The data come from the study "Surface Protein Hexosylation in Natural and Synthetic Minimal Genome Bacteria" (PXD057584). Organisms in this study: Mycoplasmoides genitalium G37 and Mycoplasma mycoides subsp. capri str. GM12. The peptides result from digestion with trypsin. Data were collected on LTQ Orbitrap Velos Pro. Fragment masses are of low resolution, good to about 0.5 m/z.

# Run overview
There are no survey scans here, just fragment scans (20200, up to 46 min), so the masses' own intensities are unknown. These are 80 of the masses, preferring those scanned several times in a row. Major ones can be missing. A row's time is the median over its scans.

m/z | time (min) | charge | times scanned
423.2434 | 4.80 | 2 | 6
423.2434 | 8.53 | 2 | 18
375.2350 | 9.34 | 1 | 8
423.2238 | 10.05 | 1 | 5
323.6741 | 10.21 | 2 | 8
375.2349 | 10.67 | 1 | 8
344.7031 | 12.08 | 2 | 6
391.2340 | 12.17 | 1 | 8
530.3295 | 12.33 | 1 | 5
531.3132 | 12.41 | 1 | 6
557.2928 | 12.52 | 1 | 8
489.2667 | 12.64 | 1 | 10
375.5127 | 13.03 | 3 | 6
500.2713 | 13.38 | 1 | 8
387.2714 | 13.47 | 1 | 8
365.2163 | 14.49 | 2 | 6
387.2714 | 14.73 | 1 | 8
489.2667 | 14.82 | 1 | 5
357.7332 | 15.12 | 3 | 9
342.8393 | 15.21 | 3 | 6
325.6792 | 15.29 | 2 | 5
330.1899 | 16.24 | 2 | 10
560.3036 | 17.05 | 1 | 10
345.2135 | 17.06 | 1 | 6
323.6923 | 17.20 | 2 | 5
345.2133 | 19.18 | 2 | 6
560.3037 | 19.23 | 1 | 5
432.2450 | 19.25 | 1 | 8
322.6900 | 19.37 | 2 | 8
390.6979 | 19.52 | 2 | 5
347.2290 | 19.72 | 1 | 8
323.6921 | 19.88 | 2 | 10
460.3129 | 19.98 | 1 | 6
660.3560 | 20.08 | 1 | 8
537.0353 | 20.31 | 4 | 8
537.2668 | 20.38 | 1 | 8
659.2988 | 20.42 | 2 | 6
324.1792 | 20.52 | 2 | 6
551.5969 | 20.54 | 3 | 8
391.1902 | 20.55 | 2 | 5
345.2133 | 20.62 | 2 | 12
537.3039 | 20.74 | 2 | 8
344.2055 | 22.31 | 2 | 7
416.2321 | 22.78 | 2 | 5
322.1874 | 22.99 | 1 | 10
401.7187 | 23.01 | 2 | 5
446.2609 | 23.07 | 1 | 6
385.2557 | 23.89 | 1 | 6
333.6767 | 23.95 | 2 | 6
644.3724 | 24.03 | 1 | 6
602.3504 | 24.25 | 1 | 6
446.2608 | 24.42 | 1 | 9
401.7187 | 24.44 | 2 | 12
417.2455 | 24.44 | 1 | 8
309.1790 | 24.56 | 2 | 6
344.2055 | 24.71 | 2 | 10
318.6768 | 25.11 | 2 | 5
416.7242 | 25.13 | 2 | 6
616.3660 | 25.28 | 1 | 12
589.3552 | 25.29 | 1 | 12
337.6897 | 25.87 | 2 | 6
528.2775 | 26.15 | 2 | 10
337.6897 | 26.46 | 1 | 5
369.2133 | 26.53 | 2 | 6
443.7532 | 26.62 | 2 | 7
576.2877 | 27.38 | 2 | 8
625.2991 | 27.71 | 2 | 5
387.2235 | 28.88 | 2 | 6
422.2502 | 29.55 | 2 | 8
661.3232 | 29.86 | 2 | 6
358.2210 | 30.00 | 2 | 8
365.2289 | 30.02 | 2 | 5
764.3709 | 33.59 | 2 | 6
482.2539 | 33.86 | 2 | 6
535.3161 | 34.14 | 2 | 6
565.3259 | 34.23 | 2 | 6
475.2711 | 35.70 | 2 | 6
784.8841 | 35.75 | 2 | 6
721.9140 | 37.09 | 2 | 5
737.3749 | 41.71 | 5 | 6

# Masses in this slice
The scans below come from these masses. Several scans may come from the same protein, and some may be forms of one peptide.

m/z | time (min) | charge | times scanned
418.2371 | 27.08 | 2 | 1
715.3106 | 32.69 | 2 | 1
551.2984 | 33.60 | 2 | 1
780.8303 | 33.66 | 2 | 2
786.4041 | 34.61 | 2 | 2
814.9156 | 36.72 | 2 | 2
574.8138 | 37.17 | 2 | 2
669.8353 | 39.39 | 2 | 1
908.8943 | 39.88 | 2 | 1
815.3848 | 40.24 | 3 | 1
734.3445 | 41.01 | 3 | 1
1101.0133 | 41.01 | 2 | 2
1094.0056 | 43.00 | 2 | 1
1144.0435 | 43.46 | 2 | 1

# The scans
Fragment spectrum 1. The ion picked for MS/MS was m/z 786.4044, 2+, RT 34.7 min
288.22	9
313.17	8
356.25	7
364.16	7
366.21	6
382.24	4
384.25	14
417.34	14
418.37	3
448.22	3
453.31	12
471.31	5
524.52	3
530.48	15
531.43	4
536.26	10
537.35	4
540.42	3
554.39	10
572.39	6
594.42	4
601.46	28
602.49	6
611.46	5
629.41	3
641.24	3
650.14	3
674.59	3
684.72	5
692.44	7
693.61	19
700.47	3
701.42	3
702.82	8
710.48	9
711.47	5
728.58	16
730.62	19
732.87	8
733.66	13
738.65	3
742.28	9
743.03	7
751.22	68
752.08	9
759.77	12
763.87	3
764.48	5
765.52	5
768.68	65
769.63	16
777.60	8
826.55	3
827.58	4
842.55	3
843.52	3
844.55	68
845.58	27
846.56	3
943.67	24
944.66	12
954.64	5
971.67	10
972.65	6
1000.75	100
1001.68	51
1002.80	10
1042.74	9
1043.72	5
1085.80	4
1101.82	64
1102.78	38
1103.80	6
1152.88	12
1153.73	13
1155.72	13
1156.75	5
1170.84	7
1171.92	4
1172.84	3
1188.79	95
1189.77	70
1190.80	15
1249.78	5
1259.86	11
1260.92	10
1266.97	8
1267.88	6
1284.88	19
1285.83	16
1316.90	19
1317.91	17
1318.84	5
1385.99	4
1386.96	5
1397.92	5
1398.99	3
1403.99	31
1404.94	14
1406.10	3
Fragment ions:
417.34 → y3
530.48 → y4
601.46 → y5
730.62 → y6
844.55 → y7
943.67 → y8
1000.75 → y9
1101.82 → y10
1188.79 → y11
1259.86 → y12
1316.90 → y13
1403.99 → y14
751.22 → y15²⁺
384.25 → b5
471.31 → b6
572.39 → b7
629.41 → b8
728.58 → b9
842.55 → b10
971.67 → b11
1042.74 → b12
1155.72 → b13
1284.88 → b14
1397.92 → b15
826.55 → y7-H2O
827.58 → y7-NH3
1170.84 → y11-H2O
1386.96 → y14-NH3
693.61 → y14-H2O²⁺
453.31 → b6-H2O
554.39 → b7-H2O
611.46 → b8-H2O
710.48 → b9-H2O
954.64 → b11-NH3
777.60 → precursor-H2O²⁺
418.37 → y3+i
531.43 → y4+i
602.49 → y5+i
711.47 → b9-H2O+i
845.58 → y7+i
944.66 → y8+i
972.65 → b11+i
1001.68 → y9+i
1043.72 → b12+i
1102.78 → y10+i
1156.75 → b13+i
1171.92 → y11-H2O+i
1189.77 → y11+i
1260.92 → y12+i
1285.83 → b14+i
1317.91 → y13+i
1398.99 → b15+i
1404.94 → y14+i
Possible identities:
  APSGASTGVNEALELR 0.99

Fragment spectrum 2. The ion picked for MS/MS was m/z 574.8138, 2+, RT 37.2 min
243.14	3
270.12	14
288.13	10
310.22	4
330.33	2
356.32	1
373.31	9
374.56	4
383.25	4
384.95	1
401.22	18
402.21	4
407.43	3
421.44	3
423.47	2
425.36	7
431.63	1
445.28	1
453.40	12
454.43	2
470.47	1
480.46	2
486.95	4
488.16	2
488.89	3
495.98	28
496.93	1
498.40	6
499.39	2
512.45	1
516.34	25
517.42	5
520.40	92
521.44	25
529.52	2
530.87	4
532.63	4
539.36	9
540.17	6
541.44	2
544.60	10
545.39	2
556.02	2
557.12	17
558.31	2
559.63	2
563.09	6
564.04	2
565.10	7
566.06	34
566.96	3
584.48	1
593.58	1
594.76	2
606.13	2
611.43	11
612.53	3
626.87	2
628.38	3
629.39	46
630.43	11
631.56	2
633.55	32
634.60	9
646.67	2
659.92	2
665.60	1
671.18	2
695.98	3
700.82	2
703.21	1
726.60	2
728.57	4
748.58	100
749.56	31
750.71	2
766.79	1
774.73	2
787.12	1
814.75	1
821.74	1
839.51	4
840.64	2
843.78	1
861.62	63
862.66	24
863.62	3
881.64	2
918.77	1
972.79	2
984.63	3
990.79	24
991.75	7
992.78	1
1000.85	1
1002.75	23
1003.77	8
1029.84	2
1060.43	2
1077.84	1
Fragment ions:
310.22 → y2
520.40 → y4
633.55 → y5
748.58 → y6
861.62 → y7
990.79 → y8
495.98 → y8²⁺
539.36 → y9²⁺
288.13 → b3
401.22 → b4
516.34 → b5
629.39 → b6
839.51 → b8
1002.75 → b9
270.12 → b3-H2O
383.25 → b4-H2O
498.40 → b5-H2O
611.43 → b6-H2O
984.63 → b9-H2O
373.31 → a4
566.06 → precursor-H2O²⁺
402.21 → b4+i
499.39 → b5-H2O+i
517.42 → b5+i
521.44 → y4+i
612.53 → b6-H2O+i
630.43 → b6+i
634.60 → y5+i
749.56 → y6+i
840.64 → b8+i
862.66 → y7+i
991.75 → y8+i
1003.77 → b9+i
Possible identities:
  ASELDIPLYK 0.99

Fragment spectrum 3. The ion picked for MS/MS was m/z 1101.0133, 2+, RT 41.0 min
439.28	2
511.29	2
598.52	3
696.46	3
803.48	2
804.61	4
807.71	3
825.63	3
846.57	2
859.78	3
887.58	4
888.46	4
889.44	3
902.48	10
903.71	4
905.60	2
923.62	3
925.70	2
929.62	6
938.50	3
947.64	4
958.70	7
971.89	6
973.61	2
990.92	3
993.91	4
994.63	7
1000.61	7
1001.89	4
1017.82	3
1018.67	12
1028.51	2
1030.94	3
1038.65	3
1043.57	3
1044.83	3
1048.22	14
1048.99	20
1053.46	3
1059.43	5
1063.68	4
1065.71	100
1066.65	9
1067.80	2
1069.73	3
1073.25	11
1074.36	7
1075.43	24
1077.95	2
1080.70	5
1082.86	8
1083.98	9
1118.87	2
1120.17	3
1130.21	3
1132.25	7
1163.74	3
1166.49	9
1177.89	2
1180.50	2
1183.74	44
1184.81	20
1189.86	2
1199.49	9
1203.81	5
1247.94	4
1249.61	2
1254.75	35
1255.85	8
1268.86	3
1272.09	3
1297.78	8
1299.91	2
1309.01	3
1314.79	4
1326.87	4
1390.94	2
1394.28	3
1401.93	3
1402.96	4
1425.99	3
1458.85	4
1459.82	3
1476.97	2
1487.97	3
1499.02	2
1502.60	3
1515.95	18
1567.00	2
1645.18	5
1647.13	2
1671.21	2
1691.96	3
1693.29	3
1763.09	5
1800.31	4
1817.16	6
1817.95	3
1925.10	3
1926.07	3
Fragment ions:
696.46 → y5
825.63 → y6
1183.74 → y9
1254.75 → y10
1401.93 → y11
1458.85 → y12
1515.95 → y13
947.64 → b10
1018.67 → b11
1691.96 → b16
1763.09 → b17
1926.07 → b18
929.62 → b10-H2O
1000.61 → b11-H2O
1184.81 → y9+i
1255.85 → y10+i
1459.82 → y12+i
Possible identities:
  ITAVGDEGGFAPNFEWAYEK 0.99

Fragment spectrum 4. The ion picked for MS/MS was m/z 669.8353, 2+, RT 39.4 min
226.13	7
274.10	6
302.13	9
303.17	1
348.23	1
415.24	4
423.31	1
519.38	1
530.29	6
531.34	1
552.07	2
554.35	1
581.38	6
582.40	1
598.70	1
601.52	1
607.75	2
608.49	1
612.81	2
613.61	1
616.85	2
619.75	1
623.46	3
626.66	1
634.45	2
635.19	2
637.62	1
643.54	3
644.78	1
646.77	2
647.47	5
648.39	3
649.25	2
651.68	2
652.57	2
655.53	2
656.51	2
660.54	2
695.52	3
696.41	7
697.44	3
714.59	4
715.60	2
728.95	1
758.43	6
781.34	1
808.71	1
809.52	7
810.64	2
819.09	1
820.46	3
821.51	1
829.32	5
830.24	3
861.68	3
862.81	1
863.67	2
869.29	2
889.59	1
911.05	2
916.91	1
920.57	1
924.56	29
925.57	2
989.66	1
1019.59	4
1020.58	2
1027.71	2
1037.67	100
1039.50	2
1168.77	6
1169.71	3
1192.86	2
Fragment ions:
581.38 → y5
696.41 → y6
809.52 → y7
924.56 → y8
1037.67 → y9
1168.77 → y10
302.13 → b2
415.24 → b3
530.29 → b4
643.54 → b5
758.43 → b6
1019.59 → y9-H2O
1027.71 → b9-H2O
274.10 → a2
531.34 → b4+i
582.40 → y5+i
697.44 → y6+i
810.64 → y7+i
925.57 → y8+i
1169.71 → y10+i
Possible identities:
  [+57.0215]-IMLDLDGTEFK 0.60
  IM[+57.0215]LDLDGTEFK 0.05

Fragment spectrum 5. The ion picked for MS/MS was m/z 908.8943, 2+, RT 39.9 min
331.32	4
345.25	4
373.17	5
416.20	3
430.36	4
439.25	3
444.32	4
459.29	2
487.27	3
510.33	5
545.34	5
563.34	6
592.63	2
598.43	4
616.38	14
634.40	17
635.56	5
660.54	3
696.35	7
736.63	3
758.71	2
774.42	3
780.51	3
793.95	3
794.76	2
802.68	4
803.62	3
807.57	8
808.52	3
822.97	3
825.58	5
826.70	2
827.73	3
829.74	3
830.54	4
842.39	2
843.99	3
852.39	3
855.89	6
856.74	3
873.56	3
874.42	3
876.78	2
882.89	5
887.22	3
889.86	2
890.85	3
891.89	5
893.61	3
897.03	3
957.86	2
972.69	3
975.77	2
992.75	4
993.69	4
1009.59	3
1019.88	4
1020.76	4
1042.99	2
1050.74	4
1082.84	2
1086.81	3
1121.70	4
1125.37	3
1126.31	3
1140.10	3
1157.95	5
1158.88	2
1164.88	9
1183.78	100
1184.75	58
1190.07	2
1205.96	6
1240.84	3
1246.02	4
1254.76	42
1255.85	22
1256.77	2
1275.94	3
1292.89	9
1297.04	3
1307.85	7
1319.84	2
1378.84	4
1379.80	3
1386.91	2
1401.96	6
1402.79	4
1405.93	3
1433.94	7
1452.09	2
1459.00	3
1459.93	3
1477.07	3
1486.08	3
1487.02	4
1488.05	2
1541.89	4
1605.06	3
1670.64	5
Against scan 3, the neutral mass is about 384.24 Da lighter. The peaks in common include scan 3's y5, y6, y9 and y10. Moved by the same mass: that scan's b10 to 563.34 (b6 here), b11 to 634.40 (b7 here), b17 to 1378.84 (b13 here), b18 to 1541.89 (b14 here).
Fragment ions:
439.25 → y3
510.33 → y4
696.35 → y5
825.58 → y6
972.69 → y7
1183.78 → y9
1254.76 → y10
416.20 → b5
563.34 → b6
634.40 → b7
1121.70 → b11
1378.84 → b13
1541.89 → b14
807.57 → y6-H2O
545.34 → b6-H2O
616.38 → b7-H2O
331.32 → a4
635.56 → b7+i
826.70 → y6+i
1184.75 → y9+i
1255.85 → y10+i
1379.80 → b13+i
Possible identities:
  GDEGGFAPNFEWAYEK 0.99

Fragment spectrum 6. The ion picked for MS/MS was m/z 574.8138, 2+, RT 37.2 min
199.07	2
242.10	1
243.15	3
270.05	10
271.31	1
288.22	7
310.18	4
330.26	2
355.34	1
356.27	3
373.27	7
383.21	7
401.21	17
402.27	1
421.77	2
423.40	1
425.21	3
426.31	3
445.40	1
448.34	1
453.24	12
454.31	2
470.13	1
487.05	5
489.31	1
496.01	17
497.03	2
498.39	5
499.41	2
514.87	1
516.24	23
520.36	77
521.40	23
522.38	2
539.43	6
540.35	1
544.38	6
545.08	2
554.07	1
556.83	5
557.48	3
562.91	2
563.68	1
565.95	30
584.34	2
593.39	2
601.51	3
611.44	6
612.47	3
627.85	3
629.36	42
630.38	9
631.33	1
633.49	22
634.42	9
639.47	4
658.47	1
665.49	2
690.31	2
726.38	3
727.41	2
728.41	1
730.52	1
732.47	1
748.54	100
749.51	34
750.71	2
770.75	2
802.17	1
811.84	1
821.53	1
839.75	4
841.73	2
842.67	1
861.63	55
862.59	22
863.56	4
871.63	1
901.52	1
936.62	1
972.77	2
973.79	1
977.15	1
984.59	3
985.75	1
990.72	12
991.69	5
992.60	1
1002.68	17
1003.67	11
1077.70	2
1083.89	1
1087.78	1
The same precursor as scan 2 and at about the same time. Shared peaks include that scan's y2, y4, y5, y6, y7, y8, y8²⁺ and y9²⁺.
Fragment ions:
310.18 → y2
520.36 → y4
633.49 → y5
748.54 → y6
861.63 → y7
990.72 → y8
496.01 → y8²⁺
1077.70 → y9
539.43 → y9²⁺
288.22 → b3
401.21 → b4
516.24 → b5
629.36 → b6
726.38 → b7
1002.68 → b9
270.05 → b3-H2O
383.21 → b4-H2O
498.39 → b5-H2O
611.44 → b6-H2O
984.59 → b9-H2O
373.27 → a4
565.95 → precursor-H2O²⁺
402.27 → b4+i
499.41 → b5-H2O+i
521.40 → y4+i
612.47 → b6-H2O+i
630.38 → b6+i
634.42 → y5+i
749.51 → y6+i
862.59 → y7+i
985.75 → b9-H2O+i
991.69 → y8+i
1003.67 → b9+i
Possible identities:
  ASELDIPLYK 0.99

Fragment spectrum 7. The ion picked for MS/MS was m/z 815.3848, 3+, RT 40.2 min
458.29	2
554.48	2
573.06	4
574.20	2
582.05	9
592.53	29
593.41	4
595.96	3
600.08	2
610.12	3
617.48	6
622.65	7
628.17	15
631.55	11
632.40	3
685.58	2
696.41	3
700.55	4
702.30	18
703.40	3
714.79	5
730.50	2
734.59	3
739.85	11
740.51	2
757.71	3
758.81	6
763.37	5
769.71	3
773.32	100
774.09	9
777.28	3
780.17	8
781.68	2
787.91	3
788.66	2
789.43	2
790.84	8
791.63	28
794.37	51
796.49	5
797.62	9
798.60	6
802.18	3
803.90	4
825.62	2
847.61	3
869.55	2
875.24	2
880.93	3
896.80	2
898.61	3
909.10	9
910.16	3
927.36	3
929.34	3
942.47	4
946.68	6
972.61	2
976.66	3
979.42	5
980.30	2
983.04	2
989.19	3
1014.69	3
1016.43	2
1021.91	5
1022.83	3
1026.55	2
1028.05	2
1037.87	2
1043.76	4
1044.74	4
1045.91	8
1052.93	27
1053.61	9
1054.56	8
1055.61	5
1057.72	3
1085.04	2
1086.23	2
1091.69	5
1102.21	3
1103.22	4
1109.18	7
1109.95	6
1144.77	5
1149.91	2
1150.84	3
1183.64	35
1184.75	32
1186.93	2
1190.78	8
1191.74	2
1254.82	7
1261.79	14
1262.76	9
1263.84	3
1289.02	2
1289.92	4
Compared with scan 3, the neutral mass is about 243.12 Da heavier. Shared peaks include scan 3's y5, y6, y9 and y10. Moved by the same mass: scan 3's b10 to 1190.78 (b12 here), b11 to 1261.79 (b13 here).
Fragment ions:
696.41 → y5
825.62 → y6
972.61 → y7
1183.64 → y9
592.53 → y9²⁺
1254.82 → y10
628.17 → y10²⁺
909.10 → y16²⁺
458.29 → b4
685.58 → b7
1043.76 → b11
1190.78 → b12
1261.79 → b13
631.55 → b13²⁺
1184.75 → y9+i
1191.74 → b12+i
1262.76 → b13+i
Possible identities:
  KDITAVGDEGGFAPNFEWAYEK 0.99

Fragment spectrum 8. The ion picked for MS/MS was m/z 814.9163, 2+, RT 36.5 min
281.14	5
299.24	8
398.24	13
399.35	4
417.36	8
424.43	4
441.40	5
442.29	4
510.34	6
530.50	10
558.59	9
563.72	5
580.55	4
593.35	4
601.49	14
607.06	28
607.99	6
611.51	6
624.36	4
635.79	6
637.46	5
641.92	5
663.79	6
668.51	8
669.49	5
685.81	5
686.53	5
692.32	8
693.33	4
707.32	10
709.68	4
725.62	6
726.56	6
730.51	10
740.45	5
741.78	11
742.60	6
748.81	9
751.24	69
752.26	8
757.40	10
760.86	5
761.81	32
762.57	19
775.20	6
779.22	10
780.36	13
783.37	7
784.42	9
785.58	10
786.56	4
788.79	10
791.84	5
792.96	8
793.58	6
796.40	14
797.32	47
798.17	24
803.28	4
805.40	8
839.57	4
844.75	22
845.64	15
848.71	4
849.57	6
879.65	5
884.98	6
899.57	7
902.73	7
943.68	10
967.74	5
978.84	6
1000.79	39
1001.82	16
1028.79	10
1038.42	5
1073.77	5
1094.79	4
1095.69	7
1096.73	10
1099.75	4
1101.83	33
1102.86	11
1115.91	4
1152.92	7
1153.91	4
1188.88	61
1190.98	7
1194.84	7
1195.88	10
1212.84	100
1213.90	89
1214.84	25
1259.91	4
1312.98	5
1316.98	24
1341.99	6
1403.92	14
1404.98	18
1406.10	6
Compared with scan 1, this peptide measures about 57.02 Da heavier. Recurring here: that scan's y8, y9, y10, y11, y12, y13, y14 and y15²⁺. Shifted by that mass: that scan's b5 to 441.40, b8 to 686.53, b9 to 785.58, b10 to 899.57, b11 to 1028.79.
Fragment ions:
417.36 → y3
530.50 → y4
730.51 → y6
844.75 → y7
943.68 → y8
1000.79 → y9
1101.83 → y10
1188.88 → y11
1259.91 → y12
1316.98 → y13
1403.92 → y14
751.24 → y15²⁺
441.40 → b5
686.53 → b8
785.58 → b9
899.57 → b10
1028.79 → b11
1099.75 → b12
1212.84 → b13
1341.99 → b14
611.51 → b7-H2O
668.51 → b8-H2O
1194.84 → b13-H2O
601.49 → a7 or y5
786.56 → b9+i
1001.82 → y9+i
1102.86 → y10+i
1213.90 → b13+i
Possible identities:
  [+57.0215]-APSGASTGVNEALELR 0.70

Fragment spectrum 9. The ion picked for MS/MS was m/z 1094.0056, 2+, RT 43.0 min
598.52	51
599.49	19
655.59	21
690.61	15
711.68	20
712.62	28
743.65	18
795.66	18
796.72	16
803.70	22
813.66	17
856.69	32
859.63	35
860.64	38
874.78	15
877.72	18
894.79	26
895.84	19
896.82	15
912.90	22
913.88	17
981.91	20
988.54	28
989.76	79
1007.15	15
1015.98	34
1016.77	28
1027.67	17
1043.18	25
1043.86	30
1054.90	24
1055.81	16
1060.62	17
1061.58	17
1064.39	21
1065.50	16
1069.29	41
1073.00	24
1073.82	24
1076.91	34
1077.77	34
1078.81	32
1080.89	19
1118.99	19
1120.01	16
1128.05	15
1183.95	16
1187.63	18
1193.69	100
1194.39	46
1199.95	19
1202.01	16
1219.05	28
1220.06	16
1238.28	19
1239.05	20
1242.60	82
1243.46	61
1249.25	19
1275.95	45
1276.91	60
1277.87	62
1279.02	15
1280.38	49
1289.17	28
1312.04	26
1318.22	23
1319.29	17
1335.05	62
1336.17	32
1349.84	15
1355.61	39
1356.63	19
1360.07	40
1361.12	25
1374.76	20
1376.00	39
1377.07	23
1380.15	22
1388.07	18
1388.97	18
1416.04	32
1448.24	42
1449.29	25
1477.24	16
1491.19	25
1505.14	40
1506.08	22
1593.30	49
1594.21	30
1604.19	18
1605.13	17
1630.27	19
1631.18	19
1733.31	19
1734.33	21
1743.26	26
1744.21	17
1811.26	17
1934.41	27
Fragment ions:
598.52 → y5
655.59 → y6
712.62 → y7
859.63 → y8
988.54 → y9
1275.95 → y11
1374.76 → y12
813.66 → b8
912.90 → b9
1199.95 → b11
795.66 → b8-H2O
894.79 → b9-H2O
599.49 → y5+i
895.84 → b9-H2O+i
Possible identities:
  GTPTVEVEVWTEFGGYGC[+57.0215]AK 0.90

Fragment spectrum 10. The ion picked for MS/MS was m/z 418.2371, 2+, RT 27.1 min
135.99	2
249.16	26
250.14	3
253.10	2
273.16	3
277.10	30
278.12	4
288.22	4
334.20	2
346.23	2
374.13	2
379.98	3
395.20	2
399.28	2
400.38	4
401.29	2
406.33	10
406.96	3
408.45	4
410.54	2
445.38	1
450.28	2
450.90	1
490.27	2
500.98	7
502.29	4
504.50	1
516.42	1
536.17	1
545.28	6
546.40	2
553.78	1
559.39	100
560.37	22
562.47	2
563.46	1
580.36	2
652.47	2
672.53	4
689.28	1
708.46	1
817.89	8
Fragment ions:
346.23 → y3
502.29 → y5
559.39 → y6
277.10 → b2
249.16 → a2
560.37 → y6+i
Possible identities:
  YLGGVQAK 0.99

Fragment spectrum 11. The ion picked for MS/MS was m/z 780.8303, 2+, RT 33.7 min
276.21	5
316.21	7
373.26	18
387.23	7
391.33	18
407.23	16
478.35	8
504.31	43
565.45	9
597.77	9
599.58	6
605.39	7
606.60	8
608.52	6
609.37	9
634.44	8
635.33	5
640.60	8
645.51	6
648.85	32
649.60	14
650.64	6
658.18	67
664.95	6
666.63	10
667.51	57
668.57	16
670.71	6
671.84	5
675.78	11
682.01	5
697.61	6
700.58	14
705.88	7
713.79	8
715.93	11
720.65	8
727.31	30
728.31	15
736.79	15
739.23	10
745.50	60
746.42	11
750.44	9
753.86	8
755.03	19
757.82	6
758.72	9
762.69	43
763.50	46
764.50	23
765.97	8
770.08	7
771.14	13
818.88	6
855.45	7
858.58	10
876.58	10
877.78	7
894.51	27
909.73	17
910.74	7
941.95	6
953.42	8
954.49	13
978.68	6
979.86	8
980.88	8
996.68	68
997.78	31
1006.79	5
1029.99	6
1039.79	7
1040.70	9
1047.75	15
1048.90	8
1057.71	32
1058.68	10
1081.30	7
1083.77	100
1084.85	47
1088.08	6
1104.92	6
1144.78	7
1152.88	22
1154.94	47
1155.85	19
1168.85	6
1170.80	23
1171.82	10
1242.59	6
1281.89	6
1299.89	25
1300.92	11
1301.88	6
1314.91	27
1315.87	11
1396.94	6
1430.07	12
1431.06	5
Fragment ions:
391.33 → y3
504.31 → y4
667.51 → y5
909.73 → y7
996.68 → y8
1083.77 → y9
1154.94 → y10
1314.91 → y11
658.18 → y11²⁺
1430.07 → y12
407.23 → b3
478.35 → b4
565.45 → b5
894.51 → b8
1057.71 → b9
1170.80 → b10
1299.89 → b11
978.68 → y8-H2O
634.44 → b6-H2O
763.50 → b7-H2O
876.58 → b8-H2O
1281.89 → b11-H2O
668.57 → y5+i
764.50 → b7-H2O+i
877.78 → b8-H2O+i
910.74 → y7+i
997.78 → y8+i
1058.68 → b9+i
1084.85 → y9+i
1155.85 → y10+i
1171.82 → b10+i
1300.92 → b11+i
1315.87 → y11+i
1431.06 → y12+i
Possible identities:
  MDC[+57.0215]ASSELYLEDK 0.99

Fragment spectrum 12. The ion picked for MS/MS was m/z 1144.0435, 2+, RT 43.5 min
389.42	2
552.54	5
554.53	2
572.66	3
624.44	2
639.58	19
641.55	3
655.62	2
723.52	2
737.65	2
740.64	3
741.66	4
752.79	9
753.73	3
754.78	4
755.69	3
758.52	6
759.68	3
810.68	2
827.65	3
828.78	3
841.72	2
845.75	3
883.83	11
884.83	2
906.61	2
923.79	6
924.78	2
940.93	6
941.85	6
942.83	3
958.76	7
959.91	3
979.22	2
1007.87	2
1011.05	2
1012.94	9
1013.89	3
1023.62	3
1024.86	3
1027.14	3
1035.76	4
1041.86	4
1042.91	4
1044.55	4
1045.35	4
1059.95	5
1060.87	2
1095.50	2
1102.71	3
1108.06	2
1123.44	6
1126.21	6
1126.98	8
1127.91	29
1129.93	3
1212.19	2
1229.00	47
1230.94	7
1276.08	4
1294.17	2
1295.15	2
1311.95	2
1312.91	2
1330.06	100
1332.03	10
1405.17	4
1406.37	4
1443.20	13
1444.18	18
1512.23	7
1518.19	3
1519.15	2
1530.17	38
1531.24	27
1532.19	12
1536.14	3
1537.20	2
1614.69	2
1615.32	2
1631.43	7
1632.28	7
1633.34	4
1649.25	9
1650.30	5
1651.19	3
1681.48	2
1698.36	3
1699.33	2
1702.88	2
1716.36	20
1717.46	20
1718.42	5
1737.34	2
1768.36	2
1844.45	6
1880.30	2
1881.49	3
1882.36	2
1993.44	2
Fragment ions:
389.42 → y3
552.54 → y4
639.58 → y5
752.79 → y6
883.83 → y7
1012.94 → y8
1127.91 → y9
1229.00 → y10
1330.06 → y11
1443.20 → y12
1530.17 → y13
572.66 → b5
758.52 → b6
845.75 → b7
958.76 → b8
1059.95 → b9
1276.08 → b11
1536.14 → b13
1649.25 → b14
1311.95 → y11-H2O
554.53 → b5-H2O
740.64 → b6-H2O
741.66 → b6-NH3
827.65 → b7-H2O
828.78 → b7-NH3
940.93 → b8-H2O
941.85 → b8-NH3
1041.86 → b9-H2O
753.73 → y6+i
759.68 → b6+i
884.83 → y7+i
942.83 → b8-NH3+i
959.91 → b8+i
1013.89 → y8+i
1060.87 → b9+i
1531.24 → y13+i
1537.20 → b13+i
1650.30 → b14+i
Possible identities:
  VTNQEWSLTTDEMISYLEK 0.99

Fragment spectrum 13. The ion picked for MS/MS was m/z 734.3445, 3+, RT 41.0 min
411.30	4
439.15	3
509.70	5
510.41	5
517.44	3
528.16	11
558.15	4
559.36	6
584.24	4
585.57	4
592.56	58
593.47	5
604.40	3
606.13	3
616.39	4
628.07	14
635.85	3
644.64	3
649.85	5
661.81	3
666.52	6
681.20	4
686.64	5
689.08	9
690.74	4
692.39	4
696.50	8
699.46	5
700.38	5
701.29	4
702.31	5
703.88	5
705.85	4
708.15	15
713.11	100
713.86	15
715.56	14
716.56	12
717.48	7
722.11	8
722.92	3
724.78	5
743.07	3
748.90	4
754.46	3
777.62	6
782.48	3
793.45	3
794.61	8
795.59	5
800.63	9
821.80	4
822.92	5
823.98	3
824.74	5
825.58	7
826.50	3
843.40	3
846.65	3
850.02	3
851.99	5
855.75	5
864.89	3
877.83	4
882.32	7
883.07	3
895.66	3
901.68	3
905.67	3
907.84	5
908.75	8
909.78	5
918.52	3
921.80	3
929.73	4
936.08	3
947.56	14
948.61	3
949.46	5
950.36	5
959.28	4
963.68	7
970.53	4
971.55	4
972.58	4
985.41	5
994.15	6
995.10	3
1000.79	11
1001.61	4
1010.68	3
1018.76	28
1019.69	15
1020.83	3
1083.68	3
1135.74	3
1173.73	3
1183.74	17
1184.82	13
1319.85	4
The same neutral mass as scan 3, in a different charge state and at about the same time. The peaks in common include scan 3's b10, b11, y5, y6 and y9.
Fragment ions:
510.41 → y4
696.50 → y5
825.58 → y6
972.58 → y7
1183.74 → y9
592.56 → y9²⁺
628.07 → y10²⁺
994.15 → y18²⁺
800.63 → b9
947.56 → b10
1018.76 → b11
689.08 → b14²⁺
715.56 → a8
826.50 → y6+i
948.61 → b10+i
1019.69 → b11+i
1184.82 → y9+i
Possible identities:
  ITAVGDEGGFAPNFEWAYEK 0.99

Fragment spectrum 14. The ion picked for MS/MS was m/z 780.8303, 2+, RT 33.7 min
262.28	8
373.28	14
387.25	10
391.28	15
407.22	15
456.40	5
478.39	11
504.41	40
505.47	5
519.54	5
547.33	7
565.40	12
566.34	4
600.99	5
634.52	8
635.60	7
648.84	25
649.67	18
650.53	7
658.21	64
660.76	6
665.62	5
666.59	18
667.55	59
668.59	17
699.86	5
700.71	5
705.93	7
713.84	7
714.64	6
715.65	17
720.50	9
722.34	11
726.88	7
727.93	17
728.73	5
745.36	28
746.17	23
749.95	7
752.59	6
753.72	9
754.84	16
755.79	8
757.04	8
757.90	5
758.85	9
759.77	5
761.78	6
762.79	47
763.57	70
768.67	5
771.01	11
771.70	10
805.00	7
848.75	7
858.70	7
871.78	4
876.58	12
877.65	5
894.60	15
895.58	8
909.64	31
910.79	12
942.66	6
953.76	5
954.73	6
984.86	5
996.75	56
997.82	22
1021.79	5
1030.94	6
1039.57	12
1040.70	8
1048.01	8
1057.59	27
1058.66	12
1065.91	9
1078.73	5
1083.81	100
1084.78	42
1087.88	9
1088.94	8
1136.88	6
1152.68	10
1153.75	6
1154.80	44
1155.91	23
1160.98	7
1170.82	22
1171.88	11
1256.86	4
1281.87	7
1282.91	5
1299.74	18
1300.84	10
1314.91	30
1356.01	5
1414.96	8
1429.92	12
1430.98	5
The same precursor as scan 11 and at about the same time. The peaks in common include that scan's y5, y7, y8, y9, y10, y11, y11²⁺ and y12.
Fragment ions:
262.28 → y2
504.41 → y4
667.55 → y5
909.64 → y7
996.75 → y8
1083.81 → y9
1154.80 → y10
1314.91 → y11
658.21 → y11²⁺
1429.92 → y12
715.65 → y12²⁺
407.22 → b3
478.39 → b4
565.40 → b5
894.60 → b8
1057.59 → b9
1170.82 → b10
1299.74 → b11
373.28 → y3-H2O
547.33 → b5-H2O
876.58 → b8-H2O
1039.57 → b9-H2O
1152.68 → b10-H2O
1281.87 → b11-H2O
763.57 → y6-NH3 or b7-H2O
505.47 → y4+i
566.34 → b5+i
668.59 → y5+i
877.65 → b8-H2O+i
895.58 → b8+i
910.79 → y7+i
997.82 → y8+i
1040.70 → b9-H2O+i
1058.66 → b9+i
1084.78 → y9+i
1153.75 → b10-H2O+i
1155.91 → y10+i
1171.88 → b10+i
1282.91 → b11-H2O+i
1300.84 → b11+i
1430.98 → y12+i
Possible identities:
  MDC[+57.0215]ASSELYLEDK 0.99

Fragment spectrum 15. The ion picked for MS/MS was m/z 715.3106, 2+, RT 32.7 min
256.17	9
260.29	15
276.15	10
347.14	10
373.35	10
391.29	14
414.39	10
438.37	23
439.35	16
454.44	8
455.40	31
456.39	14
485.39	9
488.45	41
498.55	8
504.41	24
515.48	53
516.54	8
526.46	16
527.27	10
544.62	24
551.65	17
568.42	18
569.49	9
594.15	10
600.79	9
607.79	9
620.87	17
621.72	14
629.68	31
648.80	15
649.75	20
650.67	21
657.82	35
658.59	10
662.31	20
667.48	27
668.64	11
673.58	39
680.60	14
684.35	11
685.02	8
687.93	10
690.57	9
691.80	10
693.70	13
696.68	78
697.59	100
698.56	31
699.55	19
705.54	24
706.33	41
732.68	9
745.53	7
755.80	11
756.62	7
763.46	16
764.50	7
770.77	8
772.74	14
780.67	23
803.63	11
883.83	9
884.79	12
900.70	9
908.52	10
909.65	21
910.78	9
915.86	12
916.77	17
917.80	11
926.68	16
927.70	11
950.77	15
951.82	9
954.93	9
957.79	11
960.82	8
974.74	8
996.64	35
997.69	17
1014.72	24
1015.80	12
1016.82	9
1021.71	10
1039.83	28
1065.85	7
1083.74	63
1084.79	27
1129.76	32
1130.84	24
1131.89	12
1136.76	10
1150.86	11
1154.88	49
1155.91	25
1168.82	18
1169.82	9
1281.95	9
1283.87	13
Compared with scan 11, the neutral mass is about 131.04 Da lighter. Recurring here: scan 11's y3, y4, y5, y7, y8, y9, y10 and y11²⁺. Moved by the same mass: scan 11's b3 to 276.15 (b2 here), b4 to 347.14 (b3 here), b8 to 763.46 (b7 here), b9 to 926.68 (b8 here), b10 to 1039.83 (b9 here).
Fragment ions:
391.29 → y3
504.41 → y4
667.48 → y5
780.67 → y6
909.65 → y7
455.40 → y7²⁺
996.64 → y8
1083.74 → y9
1154.88 → y10
657.82 → y11²⁺
276.15 → b2
347.14 → b3
763.46 → b7
926.68 → b8
1039.83 → b9
1168.82 → b10
1283.87 → b11
373.35 → y3-H2O
1065.85 → y9-H2O
745.53 → b7-H2O
908.52 → b8-H2O
1021.71 → b9-H2O
706.33 → precursor-H2O²⁺
668.64 → y5+i
764.50 → b7+i
910.78 → y7+i
927.70 → b8+i
997.69 → y8+i
1084.79 → y9+i
1155.91 → y10+i
1169.82 → b10+i
Possible identities:
  DC[+57.0215]ASSELYLEDK 0.99

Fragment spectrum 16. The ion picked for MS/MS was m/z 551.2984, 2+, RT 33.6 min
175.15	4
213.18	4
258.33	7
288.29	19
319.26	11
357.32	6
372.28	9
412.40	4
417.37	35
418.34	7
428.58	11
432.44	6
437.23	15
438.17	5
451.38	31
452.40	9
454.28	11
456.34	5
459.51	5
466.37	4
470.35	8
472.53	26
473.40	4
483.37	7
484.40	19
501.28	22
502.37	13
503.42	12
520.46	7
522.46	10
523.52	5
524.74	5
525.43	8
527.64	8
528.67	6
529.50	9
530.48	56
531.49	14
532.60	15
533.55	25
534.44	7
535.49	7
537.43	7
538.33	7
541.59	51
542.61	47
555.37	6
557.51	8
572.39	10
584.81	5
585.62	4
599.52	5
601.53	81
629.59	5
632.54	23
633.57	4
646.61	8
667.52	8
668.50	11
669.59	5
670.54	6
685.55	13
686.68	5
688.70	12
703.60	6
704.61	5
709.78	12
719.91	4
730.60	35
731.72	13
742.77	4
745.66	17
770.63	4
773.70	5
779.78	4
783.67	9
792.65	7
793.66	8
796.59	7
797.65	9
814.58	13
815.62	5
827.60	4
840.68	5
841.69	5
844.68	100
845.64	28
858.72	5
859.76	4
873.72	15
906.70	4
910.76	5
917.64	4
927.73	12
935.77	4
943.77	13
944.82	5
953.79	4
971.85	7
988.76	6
Against scan 1, this peptide measures about 470.21 Da lighter. Recurring here: that scan's y3, y4, y5, y6, y7 and y8. Moved by the same mass: that scan's b9 to 258.33 (b3 here), b10 to 372.28 (b4 here), b12 to 572.39 (b6 here), b13 to 685.55 (b7 here), b14 to 814.58 (b8 here).
Fragment ions:
288.29 → y2
417.37 → y3
530.48 → y4
601.53 → y5
730.60 → y6
844.68 → y7
943.77 → y8
472.53 → y8²⁺
258.33 → b3
372.28 → b4
572.39 → b6
685.55 → b7
814.58 → b8
927.73 → b9
827.60 → y7-NH3
483.37 → b5-H2O
484.40 → b5-NH3
555.37 → b6-NH3
667.52 → b7-H2O
668.50 → b7-NH3
796.59 → b8-H2O
418.34 → y3+i
531.49 → y4+i
669.59 → b7-NH3+i
686.68 → b7+i
731.72 → y6+i
815.62 → b8+i
845.64 → y7+i
944.82 → y8+i
Possible identities:
  TGVNEALELR 0.99

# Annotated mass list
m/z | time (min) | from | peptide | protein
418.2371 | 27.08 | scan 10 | YLGGVQAK | eno
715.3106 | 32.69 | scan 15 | DC[+57.0215]ASSELYLEDK | eno
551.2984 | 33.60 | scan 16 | TGVNEALELR | eno
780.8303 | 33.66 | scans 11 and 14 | MDC[+57.0215]ASSELYLEDK | eno
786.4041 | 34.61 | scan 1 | APSGASTGVNEALELR | eno
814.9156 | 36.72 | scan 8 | [+57.0215]-APSGASTGVNEALELR (uncertain) | eno, if the peptide is right
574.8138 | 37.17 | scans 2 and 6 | ASELDIPLYK | eno
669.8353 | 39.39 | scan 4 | [+57.0215]-IMLDLDGTEFK (uncertain) | eno, if the peptide is right
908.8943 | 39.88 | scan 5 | GDEGGFAPNFEWAYEK | eno
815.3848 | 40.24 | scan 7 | KDITAVGDEGGFAPNFEWAYEK | eno
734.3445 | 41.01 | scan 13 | ITAVGDEGGFAPNFEWAYEK | eno
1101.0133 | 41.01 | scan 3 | ITAVGDEGGFAPNFEWAYEK | eno
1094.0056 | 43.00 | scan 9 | GTPTVEVEVWTEFGGYGC[+57.0215]AK | eno
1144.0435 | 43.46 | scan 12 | VTNQEWSLTTDEMISYLEK | eno

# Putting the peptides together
- Scans 1, 2, 3, 5, 6, 7, 9, 10, 11, 12, 13, 14, 15 and 16: 11 peptides of Enolase (eno, Q6MTZ2, Mycoplasma mycoides). These scans cover residues 17-52, 123-140, 197-218, 257-269 and 279-297 of its 451 residues. Scans 4 and 8 may belong here too.